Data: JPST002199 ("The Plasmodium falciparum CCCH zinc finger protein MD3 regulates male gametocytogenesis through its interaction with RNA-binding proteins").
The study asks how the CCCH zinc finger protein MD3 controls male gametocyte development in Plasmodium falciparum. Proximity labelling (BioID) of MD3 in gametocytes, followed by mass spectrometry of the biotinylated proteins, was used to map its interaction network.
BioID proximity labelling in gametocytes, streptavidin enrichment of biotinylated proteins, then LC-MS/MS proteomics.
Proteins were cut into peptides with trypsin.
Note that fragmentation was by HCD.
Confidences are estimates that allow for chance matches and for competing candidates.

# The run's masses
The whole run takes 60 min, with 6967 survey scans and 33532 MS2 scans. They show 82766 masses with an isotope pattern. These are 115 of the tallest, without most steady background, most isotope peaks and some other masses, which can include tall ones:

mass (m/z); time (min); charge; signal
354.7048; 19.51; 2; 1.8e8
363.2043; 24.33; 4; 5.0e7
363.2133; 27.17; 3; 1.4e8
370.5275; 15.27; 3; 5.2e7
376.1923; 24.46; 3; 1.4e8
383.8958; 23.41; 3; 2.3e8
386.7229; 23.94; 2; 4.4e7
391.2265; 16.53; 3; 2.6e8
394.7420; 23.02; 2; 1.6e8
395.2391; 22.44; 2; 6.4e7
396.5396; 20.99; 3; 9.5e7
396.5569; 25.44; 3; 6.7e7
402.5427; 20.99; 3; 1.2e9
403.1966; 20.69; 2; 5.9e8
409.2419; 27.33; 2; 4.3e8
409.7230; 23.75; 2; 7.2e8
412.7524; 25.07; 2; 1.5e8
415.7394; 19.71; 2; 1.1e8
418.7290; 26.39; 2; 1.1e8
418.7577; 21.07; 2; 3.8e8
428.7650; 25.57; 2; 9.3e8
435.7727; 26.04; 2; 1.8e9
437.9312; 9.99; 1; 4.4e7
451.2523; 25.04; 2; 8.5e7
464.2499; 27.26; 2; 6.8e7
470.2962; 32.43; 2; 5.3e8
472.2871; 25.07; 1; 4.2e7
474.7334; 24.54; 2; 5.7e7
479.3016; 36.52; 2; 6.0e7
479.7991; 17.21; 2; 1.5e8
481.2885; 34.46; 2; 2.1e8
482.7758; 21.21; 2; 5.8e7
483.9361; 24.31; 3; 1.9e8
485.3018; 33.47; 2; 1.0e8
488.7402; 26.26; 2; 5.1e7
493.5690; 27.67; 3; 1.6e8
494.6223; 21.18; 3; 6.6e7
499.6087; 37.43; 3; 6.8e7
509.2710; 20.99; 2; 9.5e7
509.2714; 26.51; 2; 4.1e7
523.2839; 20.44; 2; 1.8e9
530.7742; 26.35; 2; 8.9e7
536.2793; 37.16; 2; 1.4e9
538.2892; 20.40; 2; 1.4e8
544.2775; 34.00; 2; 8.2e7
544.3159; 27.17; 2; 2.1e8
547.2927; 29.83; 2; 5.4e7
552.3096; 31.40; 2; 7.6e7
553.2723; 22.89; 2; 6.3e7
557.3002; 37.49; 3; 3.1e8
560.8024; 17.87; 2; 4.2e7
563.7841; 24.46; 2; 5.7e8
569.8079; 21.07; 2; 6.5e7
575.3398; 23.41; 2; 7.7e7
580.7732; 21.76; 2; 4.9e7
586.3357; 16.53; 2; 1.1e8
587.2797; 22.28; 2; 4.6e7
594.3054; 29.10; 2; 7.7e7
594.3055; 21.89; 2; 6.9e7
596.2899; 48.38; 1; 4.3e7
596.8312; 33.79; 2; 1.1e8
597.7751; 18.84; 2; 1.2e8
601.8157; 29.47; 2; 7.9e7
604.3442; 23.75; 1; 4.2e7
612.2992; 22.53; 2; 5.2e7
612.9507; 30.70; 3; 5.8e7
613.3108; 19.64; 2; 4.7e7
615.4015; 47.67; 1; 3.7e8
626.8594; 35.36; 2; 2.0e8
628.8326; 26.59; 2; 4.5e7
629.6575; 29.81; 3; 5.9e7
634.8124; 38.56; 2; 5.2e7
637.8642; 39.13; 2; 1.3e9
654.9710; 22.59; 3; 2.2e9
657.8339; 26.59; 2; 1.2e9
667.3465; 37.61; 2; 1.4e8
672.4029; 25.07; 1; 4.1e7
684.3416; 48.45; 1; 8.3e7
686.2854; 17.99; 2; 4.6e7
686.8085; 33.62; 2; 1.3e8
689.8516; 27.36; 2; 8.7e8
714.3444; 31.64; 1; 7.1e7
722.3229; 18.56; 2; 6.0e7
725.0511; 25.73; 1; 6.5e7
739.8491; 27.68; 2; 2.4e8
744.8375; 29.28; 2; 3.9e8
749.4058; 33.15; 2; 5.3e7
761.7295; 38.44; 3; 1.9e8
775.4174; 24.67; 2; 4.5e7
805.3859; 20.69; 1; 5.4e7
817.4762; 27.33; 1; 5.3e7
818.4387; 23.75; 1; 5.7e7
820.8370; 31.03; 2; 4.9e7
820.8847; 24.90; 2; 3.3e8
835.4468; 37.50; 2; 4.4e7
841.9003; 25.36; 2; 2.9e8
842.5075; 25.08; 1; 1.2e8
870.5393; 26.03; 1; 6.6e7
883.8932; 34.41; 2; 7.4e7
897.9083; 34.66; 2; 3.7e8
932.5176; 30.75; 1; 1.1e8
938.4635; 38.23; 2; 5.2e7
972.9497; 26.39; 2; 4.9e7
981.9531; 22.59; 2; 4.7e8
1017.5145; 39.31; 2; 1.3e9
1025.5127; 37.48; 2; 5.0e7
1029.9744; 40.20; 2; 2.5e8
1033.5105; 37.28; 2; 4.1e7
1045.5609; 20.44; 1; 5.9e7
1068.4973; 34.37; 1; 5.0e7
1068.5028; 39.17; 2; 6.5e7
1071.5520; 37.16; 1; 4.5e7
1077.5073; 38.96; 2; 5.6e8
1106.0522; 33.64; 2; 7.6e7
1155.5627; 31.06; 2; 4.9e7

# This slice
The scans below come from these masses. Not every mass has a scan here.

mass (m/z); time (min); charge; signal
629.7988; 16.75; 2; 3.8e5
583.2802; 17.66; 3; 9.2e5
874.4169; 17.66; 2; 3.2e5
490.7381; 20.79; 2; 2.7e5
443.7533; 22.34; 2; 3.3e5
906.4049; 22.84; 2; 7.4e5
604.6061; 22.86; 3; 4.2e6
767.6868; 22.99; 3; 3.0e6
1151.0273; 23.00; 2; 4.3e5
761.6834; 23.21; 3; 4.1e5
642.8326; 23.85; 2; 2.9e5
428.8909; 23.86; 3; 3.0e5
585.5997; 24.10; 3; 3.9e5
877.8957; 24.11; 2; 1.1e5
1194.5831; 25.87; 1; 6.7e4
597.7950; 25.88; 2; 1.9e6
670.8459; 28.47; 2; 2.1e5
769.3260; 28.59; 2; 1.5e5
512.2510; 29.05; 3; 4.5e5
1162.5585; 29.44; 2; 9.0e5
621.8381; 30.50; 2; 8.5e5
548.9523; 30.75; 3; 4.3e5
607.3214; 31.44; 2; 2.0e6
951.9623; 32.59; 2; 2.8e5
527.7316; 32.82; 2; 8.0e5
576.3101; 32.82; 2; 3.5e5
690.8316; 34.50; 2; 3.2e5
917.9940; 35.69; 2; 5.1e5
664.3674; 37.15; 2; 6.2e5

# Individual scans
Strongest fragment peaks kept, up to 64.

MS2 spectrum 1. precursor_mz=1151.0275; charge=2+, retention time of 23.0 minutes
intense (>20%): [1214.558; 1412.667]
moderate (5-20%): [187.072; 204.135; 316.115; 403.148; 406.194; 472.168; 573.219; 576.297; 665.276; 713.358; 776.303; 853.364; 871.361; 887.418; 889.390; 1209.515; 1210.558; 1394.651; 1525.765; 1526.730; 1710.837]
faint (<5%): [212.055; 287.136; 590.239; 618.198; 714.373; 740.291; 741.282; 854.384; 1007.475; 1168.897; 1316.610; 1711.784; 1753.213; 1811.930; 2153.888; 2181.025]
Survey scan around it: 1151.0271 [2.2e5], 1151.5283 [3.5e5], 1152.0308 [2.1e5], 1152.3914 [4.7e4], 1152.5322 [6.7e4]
Assignments:
| m/z | ion |
|---|---|
| 204.14 | y2 +GK |
| 406.19 | y4 +SD |
| 576.30 | y6 +GI |
| 713.36 | y7 +H |
| 887.42 | y9 +SS |
| 1214.56 | y12 +PTE |
| 1412.67 | y14 +PT |
| 1525.77 | y15 +I |
| 1710.84 | y17 +GQ |
| 187.07 | b2 +DA |
| 316.12 | b3 +E |
| 403.15 | b4 +S |
| 776.30 | b8 |
| 889.39 | b9 +I |
| 1394.65 | y14-18 |
| 472.17 | b5-18 |
| 573.22 | b6-18 |
| 854.38 | b17-18^2 |
| 287.14 | int. TGQ |
Sequences that fit:
1. DAESSTGQIPTPTESSHGISDGK (confidence 99%)

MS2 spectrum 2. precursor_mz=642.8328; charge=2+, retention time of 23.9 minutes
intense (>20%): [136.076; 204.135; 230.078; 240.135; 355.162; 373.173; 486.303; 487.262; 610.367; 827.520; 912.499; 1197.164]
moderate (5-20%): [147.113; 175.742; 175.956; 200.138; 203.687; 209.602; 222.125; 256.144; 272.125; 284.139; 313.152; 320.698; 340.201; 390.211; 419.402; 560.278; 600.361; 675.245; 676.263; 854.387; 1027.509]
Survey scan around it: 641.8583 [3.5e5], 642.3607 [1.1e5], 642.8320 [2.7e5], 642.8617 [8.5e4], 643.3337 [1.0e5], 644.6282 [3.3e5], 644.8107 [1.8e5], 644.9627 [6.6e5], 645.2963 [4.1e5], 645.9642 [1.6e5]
Assignments:
| m/z | ion |
|---|---|
| 147.11 | y1 +K |
| 204.14 | y2 +G |
| 390.21 | y3 +W |
| 487.26 | y4 +P |
| 600.36 | y5 +I |
| 912.50 | y8 +PSQ |
| 1027.51 | y9 +D |
| 373.17 | b3 +EKD |
| 240.14 | b2-18 |
| 355.16 | b3-18 |
| 256.14 | int. PW-28 |
| 284.14 | int. PW |
| 313.15 | int. PSQ |
Sequences that fit:
1. EKDPSQIPWGK (confidence 99%)

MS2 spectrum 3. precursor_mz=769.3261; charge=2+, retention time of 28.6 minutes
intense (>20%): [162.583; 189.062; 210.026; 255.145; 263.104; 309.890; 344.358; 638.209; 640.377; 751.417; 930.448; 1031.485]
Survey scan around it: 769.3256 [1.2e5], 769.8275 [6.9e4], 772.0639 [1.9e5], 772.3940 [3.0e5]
Assignments:
| m/z | ion |
|---|---|
| 930.45 | y8 |
| 1031.49 | y9 +T |
| 263.10 | b2 +FD |
Sequences that fit:
1. FDDETNNSSSFFK (confidence 90%)

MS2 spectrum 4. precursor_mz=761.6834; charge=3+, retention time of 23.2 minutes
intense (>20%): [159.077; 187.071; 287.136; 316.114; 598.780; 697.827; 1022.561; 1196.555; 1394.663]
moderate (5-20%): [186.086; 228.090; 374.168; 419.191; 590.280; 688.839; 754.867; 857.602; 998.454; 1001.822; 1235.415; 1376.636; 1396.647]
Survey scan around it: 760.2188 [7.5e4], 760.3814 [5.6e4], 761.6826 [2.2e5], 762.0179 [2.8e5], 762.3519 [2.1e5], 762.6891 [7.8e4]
Assignments:
| m/z | ion |
|---|---|
| 998.45 | y10 |
| 1196.56 | y12 +PT |
| 598.78 | y12^2 |
| 1394.66 | y14 +PT |
| 697.83 | y14^2 |
| 187.07 | b2 +DA |
| 316.11 | b3 +E |
| 1376.64 | y14-18 |
| 159.08 | a2 |
| 186.09 | int. GQ |
| 287.14 | int. TGQ |
| 374.17 | int. STGQ |
Sequences that fit:
1. DAESSTGQIPTPTESSHGISD[-18.0106]GK (confidence 15%)
2. DAESSTGQIPTPTESS[-18.0106]HGISDGK (confidence 5%)
3. DAESSTGQIPTPTESSHGIS[-18.0106]DGK (confidence 5%)
4. DAESSTGQIPTPTES[-18.0106]SHGISDGK (confidence 5%)
The fragments leave the site open.

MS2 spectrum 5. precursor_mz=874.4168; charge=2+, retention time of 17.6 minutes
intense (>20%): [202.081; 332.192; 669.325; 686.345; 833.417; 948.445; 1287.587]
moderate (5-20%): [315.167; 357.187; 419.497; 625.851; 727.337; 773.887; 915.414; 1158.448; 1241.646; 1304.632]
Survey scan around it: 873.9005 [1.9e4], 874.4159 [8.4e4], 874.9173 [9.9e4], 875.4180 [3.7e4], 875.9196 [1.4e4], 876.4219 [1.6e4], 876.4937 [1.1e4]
Assignments:
| m/z | ion |
|---|---|
| 332.19 | y3 +GQK |
| 686.35 | y6 +PEQ |
| 833.42 | y7 +F |
| 948.45 | y8 +D |
| 1304.63 | y11 +NNK |
| 773.89 | y13^2 +IE |
| 202.08 | b2 +SN |
| 315.17 | b3 +I |
| 915.41 | b8 |
| 669.33 | y6-17 |
| 1287.59 | y11-17 |
| 357.19 | int. NNK |
Sequences that fit:
1. SNIENNKDFPEQGQK (confidence 99%)

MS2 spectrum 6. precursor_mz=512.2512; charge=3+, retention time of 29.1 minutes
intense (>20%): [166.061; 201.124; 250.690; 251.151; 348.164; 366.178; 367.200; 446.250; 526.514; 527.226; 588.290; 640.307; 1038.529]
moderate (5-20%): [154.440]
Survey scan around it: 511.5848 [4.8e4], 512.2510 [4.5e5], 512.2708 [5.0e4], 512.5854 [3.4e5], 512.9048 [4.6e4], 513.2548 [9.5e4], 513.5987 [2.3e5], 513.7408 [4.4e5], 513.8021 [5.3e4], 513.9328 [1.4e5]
Assignments:
| m/z | ion |
|---|---|
| 367.20 | y3 +GYK |
| 527.23 | y4 +C[+57.0215] |
| 640.31 | y5 +I |
| 1038.53 | y9 |
| 588.29 | y10^2 +H |
| 348.16 | b6^2 |
| 201.12 | int. TV |
| 251.15 | int. IH |
| 366.18 | int. DIH |
Sequences that fit:
1. MDIHPTTVIC[+57.0215]GYK (confidence 99%)

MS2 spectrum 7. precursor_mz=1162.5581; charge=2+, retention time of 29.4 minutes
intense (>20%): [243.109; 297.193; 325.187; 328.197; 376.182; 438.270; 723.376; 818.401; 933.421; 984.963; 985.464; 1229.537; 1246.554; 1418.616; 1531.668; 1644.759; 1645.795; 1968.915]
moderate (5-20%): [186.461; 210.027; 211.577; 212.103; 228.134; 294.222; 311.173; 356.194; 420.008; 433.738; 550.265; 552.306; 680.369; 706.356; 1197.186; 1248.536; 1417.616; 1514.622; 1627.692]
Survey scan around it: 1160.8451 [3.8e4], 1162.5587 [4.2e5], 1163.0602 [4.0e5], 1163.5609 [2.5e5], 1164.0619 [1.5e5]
Assignments:
| m/z | ion |
|---|---|
| 376.18 | y3 +NDK |
| 818.40 | y7 |
| 933.42 | y8 +D |
| 1246.55 | y11 +PSE |
| 1417.62 | y13 +GN |
| 1531.67 | y14 +N |
| 1644.76 | y15 +I |
| 1968.92 | y19 |
| 984.96 | y19^2 |
| 243.11 | b3 +AGN |
| 356.19 | b4 +L |
| 680.37 | b8 |
| 1229.54 | y11-17 |
| 1514.62 | y14-17 |
| 1627.69 | y15-17 |
| 550.27 | b7-17 |
| 328.20 | a4 |
| 212.10 | int. NP |
| 228.13 | int. NL |
| 325.19 | int. NLP |
| 438.27 | int. PGGII |
| 985.46 | y19^2 13C |
| 1418.62 | y13 13C |
Sequences that fit:
1. AGNLPGGIINGNPSEDTNNLNDK (confidence 90%)

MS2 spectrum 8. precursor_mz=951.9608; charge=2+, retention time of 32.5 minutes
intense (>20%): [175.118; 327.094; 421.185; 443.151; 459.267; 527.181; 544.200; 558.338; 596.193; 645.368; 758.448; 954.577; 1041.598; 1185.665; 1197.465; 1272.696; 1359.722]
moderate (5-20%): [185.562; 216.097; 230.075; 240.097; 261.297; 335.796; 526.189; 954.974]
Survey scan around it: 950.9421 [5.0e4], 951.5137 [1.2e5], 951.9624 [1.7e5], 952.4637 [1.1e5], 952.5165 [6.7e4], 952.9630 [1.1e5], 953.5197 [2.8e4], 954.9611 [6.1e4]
Assignments:
| m/z | ion |
|---|---|
| 175.12 | y1 +R |
| 459.27 | y4 +GNI |
| 558.34 | y5 +V |
| 645.37 | y6 +S |
| 758.45 | y7 +L |
| 954.58 | y9 +PV |
| 1041.60 | y10 +S |
| 1185.67 | y12 +GS |
| 1272.70 | y13 +S |
| 1359.72 | y14 +S |
| 443.15 | b4 |
| 544.20 | b5 +T |
| 526.19 | b5-18 |
| 527.18 | b5-17 |
| 216.10 | int. NT |
| 230.08 | int. DN |
Sequences that fit:
1. [+42.0106]-GDNNTSSGSSPVLSVGNIR (confidence 99%)

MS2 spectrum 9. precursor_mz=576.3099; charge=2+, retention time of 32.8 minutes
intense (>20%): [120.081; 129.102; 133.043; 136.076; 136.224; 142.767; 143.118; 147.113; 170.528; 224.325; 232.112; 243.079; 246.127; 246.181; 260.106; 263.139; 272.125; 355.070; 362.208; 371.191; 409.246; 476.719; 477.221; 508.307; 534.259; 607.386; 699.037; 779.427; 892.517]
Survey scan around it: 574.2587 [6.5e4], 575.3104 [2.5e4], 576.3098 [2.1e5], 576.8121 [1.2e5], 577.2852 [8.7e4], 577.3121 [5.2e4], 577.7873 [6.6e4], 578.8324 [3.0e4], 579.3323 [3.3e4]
Assignments:
| m/z | ion |
|---|---|
| 147.11 | y1 +K |
| 246.18 | y2 +V |
| 409.25 | y3 +Y |
| 508.31 | y4 +V |
| 607.39 | y5 +V |
| 779.43 | y7 +GD |
| 892.52 | y8 +L |
| 260.11 | b2 +VC[+57.0215] |
| 129.10 | y1-18 |
| 232.11 | a2 |
| 263.14 | int. VY |
| 272.13 | int. GDV |
| 362.21 | int. VVY |
| 371.19 | int. GDVV |
| 133.04 | immonium C(cam) |
| 136.08 | immonium Y |
Sequences that fit:
1. VC[+57.0215]LGDVVYVK (confidence 99%)

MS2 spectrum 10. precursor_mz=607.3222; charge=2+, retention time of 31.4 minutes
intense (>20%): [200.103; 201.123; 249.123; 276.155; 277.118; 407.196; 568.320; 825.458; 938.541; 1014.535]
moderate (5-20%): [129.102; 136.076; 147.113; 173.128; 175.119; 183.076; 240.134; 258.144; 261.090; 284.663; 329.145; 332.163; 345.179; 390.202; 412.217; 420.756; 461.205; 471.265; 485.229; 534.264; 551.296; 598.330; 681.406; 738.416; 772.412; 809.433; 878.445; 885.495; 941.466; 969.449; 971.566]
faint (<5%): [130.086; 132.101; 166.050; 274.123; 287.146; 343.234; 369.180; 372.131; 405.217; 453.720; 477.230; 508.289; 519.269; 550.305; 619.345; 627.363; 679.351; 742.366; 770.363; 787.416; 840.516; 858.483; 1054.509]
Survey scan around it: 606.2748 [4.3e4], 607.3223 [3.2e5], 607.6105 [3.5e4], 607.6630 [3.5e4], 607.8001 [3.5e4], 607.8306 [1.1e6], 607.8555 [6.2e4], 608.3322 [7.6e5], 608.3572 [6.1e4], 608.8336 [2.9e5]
Assignments:
| m/z | ion |
|---|---|
| 132.10 | y1 +L |
| 405.22 | y3 +C[+57.0215]L |
| 519.27 | y4 +N |
| 772.41 | y6 +RP |
| 885.50 | y7 +L |
| 1014.54 | y8 +E |
| 200.10 | b2 +AQ |
| 329.15 | b3 +E |
| 598.33 | b5 +LR |
| 809.43 | b7 +PN |
| 969.45 | b8 +C[+57.0215] |
| 485.23 | b8^2 |
| 183.08 | b2-17 |
| 941.47 | a8 |
Sequences that fit:
1. AQELRPNC[+57.0215]LL (confidence 99%)

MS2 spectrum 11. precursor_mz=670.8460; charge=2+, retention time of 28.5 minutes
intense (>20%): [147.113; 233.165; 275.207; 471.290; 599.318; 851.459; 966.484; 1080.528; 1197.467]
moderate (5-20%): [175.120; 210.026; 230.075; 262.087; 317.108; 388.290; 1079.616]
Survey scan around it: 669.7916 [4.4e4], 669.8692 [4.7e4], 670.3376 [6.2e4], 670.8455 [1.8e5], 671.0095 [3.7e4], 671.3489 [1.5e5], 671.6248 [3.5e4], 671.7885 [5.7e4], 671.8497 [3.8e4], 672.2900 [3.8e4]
Assignments:
| m/z | ion |
|---|---|
| 147.11 | y1 +K |
| 275.21 | y2 +K |
| 388.29 | y3 +L |
| 851.46 | y7 |
| 966.48 | y8 +D |
| 1080.53 | y9 +N |
| 233.17 | a2 |
| 230.08 | int. ND |
| 317.11 | int. NDS |
Sequences that fit:
1. LFNDSNDFLKK (confidence 99%)

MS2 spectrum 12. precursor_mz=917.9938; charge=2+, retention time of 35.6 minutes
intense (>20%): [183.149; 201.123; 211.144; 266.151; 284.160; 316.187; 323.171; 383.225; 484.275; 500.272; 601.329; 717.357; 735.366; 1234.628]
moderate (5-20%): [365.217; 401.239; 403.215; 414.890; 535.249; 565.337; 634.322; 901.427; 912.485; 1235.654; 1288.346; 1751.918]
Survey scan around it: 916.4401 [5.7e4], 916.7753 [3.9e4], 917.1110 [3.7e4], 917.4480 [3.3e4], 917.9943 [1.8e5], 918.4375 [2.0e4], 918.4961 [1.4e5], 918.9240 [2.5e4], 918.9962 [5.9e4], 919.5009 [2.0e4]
Assignments:
| m/z | ion |
|---|---|
| 316.19 | y3 +PLS |
| 403.22 | y4 +S |
| 500.27 | y5 +P |
| 601.33 | y6 +T |
| 1234.63 | y12 |
| 201.12 | b2 +VT |
| 401.24 | b4 +TV |
| 284.16 | b3-18 |
| 383.23 | b4-18 |
| 183.15 | int. PL-28 |
| 211.14 | int. PL |
| 323.17 | int. PPQ |
| 535.25 | int. PPQPD |
| 634.32 | int. PPQPDV |
Sequences that fit:
1. VTTVVTPPQPDVTPSPLS (confidence 90%)

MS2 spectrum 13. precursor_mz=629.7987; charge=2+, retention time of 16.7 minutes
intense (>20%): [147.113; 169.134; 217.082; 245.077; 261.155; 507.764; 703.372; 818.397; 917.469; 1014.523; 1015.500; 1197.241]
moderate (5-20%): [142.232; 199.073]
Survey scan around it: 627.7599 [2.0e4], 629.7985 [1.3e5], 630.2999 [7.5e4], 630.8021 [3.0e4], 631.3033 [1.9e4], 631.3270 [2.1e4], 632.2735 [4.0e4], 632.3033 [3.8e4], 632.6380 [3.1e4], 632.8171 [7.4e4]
Assignments:
| m/z | ion |
|---|---|
| 147.11 | y1 +K |
| 261.16 | y2 +N |
| 703.37 | y6 |
| 818.40 | y7 +D |
| 917.47 | y8 +V |
| 1014.52 | y9 +P |
| 507.76 | y9^2 |
| 245.08 | b2 +DE |
| 217.08 | a2 |
Sequences that fit:
1. DEPVDNNTINK (confidence 99%)

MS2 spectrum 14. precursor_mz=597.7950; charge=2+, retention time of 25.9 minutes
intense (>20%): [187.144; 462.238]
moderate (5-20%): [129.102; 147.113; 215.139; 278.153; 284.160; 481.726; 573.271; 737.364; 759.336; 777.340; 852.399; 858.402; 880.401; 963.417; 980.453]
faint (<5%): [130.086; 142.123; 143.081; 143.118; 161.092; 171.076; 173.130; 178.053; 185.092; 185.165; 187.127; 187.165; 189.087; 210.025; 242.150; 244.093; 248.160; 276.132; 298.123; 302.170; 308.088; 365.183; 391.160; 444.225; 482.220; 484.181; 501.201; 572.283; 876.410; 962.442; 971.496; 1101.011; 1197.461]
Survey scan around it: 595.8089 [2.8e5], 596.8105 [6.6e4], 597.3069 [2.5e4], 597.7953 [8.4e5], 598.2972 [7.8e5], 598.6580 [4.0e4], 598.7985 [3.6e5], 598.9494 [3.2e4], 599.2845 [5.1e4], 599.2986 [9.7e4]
Assignments:
| m/z | ion |
|---|---|
| 147.11 | y1 +K |
| 278.15 | y2 +M |
| 365.18 | y3 +S |
| 462.24 | y4 +P |
| 737.36 | y6 +FQ |
| 852.40 | y7 +D |
| 980.45 | y8 +Q |
| 215.14 | b2 +TI |
| 129.10 | y1-18 |
| 130.09 | y1-17 |
| 444.23 | y4-18 |
| 572.28 | y5-18 |
| 573.27 | y5-17 |
| 962.44 | y8-18 |
| 963.42 | y8-17 |
| 481.73 | y8-18^2 |
| 482.22 | y8-17^2 |
| 187.14 | a2 |
| 185.09 | int. PS |
| 242.15 | int. IQ |
| 244.09 | int. QD |
| 276.13 | int. FQ |
| 391.16 | int. QDF |
Sequences that fit:
1. TIQDFQPSMK (confidence 99%)

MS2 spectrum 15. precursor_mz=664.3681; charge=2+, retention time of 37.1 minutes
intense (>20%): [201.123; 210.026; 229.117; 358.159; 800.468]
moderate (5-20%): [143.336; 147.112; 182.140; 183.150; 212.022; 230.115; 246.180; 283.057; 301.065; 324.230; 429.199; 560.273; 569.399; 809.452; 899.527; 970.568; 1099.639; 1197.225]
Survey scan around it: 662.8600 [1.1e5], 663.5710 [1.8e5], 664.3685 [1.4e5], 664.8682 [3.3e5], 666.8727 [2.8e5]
Assignments:
| m/z | ion |
|---|---|
| 147.11 | y1 +K |
| 246.18 | y2 +V |
| 569.40 | y5 +PII |
| 800.47 | y7 +CQ |
| 899.53 | y8 +V |
| 970.57 | y9 +A |
| 229.12 | b2 +DL |
| 358.16 | b3 +E |
| 429.20 | b4 +A |
| 201.12 | a2 |
| 324.23 | int. PII |
Sequences that fit:
1. DLEAVCQPIIVK (confidence 99%)

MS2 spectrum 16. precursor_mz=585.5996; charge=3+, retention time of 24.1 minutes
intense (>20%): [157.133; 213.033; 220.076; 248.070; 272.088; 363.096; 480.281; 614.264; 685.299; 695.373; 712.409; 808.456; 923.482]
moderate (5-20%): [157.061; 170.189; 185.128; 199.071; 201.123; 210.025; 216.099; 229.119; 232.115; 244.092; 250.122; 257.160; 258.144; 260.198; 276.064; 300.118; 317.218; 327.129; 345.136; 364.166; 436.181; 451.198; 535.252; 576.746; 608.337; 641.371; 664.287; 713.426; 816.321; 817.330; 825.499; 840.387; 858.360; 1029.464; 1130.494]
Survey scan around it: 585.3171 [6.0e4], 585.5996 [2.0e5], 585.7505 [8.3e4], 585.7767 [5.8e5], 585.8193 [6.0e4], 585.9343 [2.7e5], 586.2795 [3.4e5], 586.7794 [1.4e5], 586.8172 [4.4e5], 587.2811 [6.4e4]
Assignments:
| m/z | ion |
|---|---|
| 250.12 | y2 +CK |
| 364.17 | y3 +N |
| 451.20 | y4 +S |
| 614.26 | y5 +Y |
| 685.30 | y6 +A |
| 1029.46 | y9 +NVM |
| 1130.49 | y10 +T |
| 185.13 | b2 +AL |
| 840.39 | b8 |
| 157.13 | a2 |
Sequences that fit:
1. ALDTSHTNVMAYSNCK (confidence 99%)

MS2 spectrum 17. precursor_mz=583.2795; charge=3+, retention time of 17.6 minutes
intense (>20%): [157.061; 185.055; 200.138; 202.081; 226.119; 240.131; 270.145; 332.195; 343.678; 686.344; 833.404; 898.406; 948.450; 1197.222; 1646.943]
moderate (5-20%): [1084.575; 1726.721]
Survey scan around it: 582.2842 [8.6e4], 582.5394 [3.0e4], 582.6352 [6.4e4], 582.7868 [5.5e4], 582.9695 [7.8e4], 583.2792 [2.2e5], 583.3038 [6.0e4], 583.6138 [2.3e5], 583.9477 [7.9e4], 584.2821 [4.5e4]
Same neutral mass as scan 5, at another charge and at about the same time. Recurring here: that scan's b2, y3, y6, y7 and y8.
Assignments:
| m/z | ion |
|---|---|
| 332.20 | y3 +GQK |
| 686.34 | y6 +PEQ |
| 343.68 | y6^2 |
| 833.40 | y7 +F |
| 948.45 | y8 +D |
| 202.08 | b2 +SN |
| 185.06 | b2-17 |
| 898.41 | b8-17 |
Sequences that fit:
1. SNIENNKDFPEQGQK (confidence 90%)

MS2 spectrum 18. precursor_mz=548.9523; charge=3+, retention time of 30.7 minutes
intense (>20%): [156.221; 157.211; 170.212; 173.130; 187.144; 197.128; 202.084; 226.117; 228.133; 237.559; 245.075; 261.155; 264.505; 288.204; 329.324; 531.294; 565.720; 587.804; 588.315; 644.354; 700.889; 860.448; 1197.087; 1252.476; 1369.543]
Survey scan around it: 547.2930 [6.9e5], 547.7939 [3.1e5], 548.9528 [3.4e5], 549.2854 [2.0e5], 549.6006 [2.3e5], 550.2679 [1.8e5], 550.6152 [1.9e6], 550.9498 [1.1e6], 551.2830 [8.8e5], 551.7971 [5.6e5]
Assignments:
| m/z | ion |
|---|---|
| 261.16 | y2 +NK |
| 860.45 | y7 |
| 587.80 | y10^2 +NSL |
| 644.35 | y11^2 +I |
| 700.89 | y12^2 +L |
| 245.08 | b2 +ED |
Sequences that fit:
1. EDLINSLKNDELNK (confidence 90%)

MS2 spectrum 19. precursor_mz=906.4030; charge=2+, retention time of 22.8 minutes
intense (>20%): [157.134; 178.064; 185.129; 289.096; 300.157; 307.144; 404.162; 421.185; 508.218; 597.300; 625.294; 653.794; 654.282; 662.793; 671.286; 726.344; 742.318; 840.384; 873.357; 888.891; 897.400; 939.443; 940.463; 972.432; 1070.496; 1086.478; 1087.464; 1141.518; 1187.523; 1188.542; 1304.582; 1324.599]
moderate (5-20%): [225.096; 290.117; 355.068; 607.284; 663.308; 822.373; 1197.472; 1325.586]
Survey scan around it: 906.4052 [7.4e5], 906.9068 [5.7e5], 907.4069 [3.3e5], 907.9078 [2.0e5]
Compared with scan 16, the neutral mass is about 57.01 Da heavier. Recurring here: scan 16's b2 and b8. Moved by the same mass: that scan's y2 to 307.14, y3 to 421.19, y4 to 508.22, y5 to 671.29, y6 to 742.32.
Assignments:
| m/z | ion |
|---|---|
| 307.14 | y2 +C[+57.0215]K |
| 421.19 | y3 +N |
| 508.22 | y4 +S |
| 671.29 | y5 +Y |
| 742.32 | y6 +A |
| 873.36 | y7 +M |
| 972.43 | y8 +V |
| 1086.48 | y9 +N |
| 1187.52 | y10 +T |
| 1324.60 | y11 +H |
| 662.79 | y11^2 |
| 185.13 | b2 +AL |
| 300.16 | b3 +D |
| 625.29 | b6 +TSH |
| 726.34 | b7 +T |
| 840.38 | b8 +N |
| 939.44 | b9 +V |
| 1070.50 | b10 +M |
| 1141.52 | b11 +A |
| 1304.58 | b12 +Y |
| 290.12 | y2-17 |
| 404.16 | y3-17 |
| 653.79 | y11-18^2 |
| 654.28 | y11-17^2 |
| 607.28 | b6-18 |
| 822.37 | b8-18 |
| 157.13 | a2 |
| 597.30 | a6 |
| 897.40 | prec-18^2 |
Sequences that fit:
1. ALDTSHTNVMAYSNC[+57.0215]K (confidence 99%)

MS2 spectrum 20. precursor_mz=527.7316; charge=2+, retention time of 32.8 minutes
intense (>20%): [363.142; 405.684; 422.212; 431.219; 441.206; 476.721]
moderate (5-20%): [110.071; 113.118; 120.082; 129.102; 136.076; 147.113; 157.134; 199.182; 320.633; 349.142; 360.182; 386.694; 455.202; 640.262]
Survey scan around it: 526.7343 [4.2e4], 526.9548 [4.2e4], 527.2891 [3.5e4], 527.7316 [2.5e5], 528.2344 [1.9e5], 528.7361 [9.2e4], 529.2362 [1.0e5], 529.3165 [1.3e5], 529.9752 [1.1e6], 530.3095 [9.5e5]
Assignments: no ion series assigned
Sequences that fit: no peptide assigned

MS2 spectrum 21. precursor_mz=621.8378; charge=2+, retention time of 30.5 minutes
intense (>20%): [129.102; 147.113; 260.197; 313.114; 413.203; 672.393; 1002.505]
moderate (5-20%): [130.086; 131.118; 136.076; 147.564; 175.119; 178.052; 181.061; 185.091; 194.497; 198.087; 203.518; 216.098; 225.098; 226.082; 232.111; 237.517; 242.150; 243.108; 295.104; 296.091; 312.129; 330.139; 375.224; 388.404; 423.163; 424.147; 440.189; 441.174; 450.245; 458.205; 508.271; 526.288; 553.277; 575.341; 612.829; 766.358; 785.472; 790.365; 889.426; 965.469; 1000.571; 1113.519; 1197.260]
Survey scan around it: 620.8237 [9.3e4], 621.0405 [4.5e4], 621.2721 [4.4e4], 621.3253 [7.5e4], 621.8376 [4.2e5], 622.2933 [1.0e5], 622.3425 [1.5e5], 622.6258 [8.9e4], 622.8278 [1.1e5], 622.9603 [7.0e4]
Assignments:
| m/z | ion |
|---|---|
| 147.11 | y1 +K |
| 260.20 | y2 +L |
| 375.22 | y3 +D |
| 575.34 | y5 +SL |
| 672.39 | y6 +P |
| 785.47 | y7 +I |
| 1000.57 | y9 +SQ |
| 243.11 | b2 +QN |
| 330.14 | b3 +S |
| 458.21 | b4 +Q |
| 129.10 | y1-18 |
| 130.09 | y1-17 |
| 225.10 | b2-18 |
| 226.08 | b2-17 |
| 312.13 | b3-18 |
| 313.11 | b3-17 |
| 440.19 | b4-18 |
| 441.17 | b4-17 |
| 553.28 | b5-18 |
| 965.47 | b9-18 |
| 612.83 | prec-18^2 |
| 185.09 | int. PS |
| 198.09 | int. SQ-18 |
| 216.10 | int. SQ |
| 242.15 | int. QI |
| 413.20 | int. PSLD |
| 526.29 | int. PSLDL |
Sequences that fit:
1. QNSQIPSLDLK (confidence 99%)

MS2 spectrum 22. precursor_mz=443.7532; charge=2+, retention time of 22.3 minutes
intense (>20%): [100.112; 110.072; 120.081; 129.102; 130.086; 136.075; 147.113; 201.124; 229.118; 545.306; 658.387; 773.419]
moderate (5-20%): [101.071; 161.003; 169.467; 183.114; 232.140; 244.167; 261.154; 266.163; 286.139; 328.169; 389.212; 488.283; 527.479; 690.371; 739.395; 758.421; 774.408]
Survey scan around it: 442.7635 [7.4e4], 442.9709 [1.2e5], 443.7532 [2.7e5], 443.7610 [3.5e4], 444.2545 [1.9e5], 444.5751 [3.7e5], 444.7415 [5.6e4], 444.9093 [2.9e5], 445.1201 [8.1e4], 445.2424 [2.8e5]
Assignments:
| m/z | ion |
|---|---|
| 147.11 | y1 +K |
| 261.15 | y2 +N |
| 389.21 | y3 +Q |
| 488.28 | y4 +V |
| 545.31 | y5 +G |
| 658.39 | y6 +L |
| 773.42 | y7 +D |
| 229.12 | b2 +ID |
| 129.10 | y1-18 |
| 130.09 | y1-17 |
| 201.12 | a2 |
| 286.14 | int. DLG |
| 101.07 | immonium Q |
Sequences that fit:
1. IDLGVQNK (confidence 99%)

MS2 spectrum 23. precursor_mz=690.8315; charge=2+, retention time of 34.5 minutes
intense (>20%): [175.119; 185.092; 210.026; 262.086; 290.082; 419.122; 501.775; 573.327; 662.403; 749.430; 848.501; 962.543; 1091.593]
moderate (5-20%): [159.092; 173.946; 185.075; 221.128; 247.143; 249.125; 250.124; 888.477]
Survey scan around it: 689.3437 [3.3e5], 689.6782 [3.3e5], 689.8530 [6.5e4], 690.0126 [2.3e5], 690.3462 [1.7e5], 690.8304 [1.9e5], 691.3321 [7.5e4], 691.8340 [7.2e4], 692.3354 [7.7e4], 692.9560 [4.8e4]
Assignments:
| m/z | ion |
|---|---|
| 175.12 | y1 +R |
| 662.40 | y5 |
| 749.43 | y6 +S |
| 848.50 | y7 +V |
| 962.54 | y8 +N |
| 1091.59 | y9 +E |
| 290.08 | b2 +C[+57.0215]E |
| 419.12 | b3 +E |
| 262.09 | a2 |
Sequences that fit:
1. C[+57.0215]EENVSFNILR (confidence 99%)

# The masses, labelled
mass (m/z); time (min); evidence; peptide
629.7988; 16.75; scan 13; DEPVDNNTINK
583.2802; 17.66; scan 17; SNIENNKDFPEQGQK
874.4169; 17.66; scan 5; SNIENNKDFPEQGQK
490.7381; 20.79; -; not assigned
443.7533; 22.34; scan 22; IDLGVQNK
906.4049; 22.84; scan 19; ALDTSHTNVMAYSNC[+57.0215]K
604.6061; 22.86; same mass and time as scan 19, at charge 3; ALDTSHTNVMAYSNC[+57.0215]K
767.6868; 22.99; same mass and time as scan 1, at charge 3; DAESSTGQIPTPTESSHGISDGK
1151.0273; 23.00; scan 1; DAESSTGQIPTPTESSHGISDGK
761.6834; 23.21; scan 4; DAESSTGQIPTPTESSHGISD[-18.0106]GK (only a guess)
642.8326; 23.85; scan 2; EKDPSQIPWGK
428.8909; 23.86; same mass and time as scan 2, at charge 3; EKDPSQIPWGK
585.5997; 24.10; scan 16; ALDTSHTNVMAYSNCK
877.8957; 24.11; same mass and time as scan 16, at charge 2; ALDTSHTNVMAYSNCK
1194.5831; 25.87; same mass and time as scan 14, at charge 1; TIQDFQPSMK
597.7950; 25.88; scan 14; TIQDFQPSMK
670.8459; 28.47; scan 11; LFNDSNDFLKK
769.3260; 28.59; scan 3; FDDETNNSSSFFK
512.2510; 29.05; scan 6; MDIHPTTVIC[+57.0215]GYK
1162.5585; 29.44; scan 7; AGNLPGGIINGNPSEDTNNLNDK
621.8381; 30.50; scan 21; QNSQIPSLDLK
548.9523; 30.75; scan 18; EDLINSLKNDELNK
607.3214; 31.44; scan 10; AQELRPNC[+57.0215]LL
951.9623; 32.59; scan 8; [+42.0106]-GDNNTSSGSSPVLSVGNIR
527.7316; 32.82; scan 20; not assigned
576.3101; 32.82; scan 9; VC[+57.0215]LGDVVYVK
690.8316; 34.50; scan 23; C[+57.0215]EENVSFNILR
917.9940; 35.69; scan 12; VTTVVTPPQPDVTPSPLS
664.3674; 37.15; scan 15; DLEAVCQPIIVK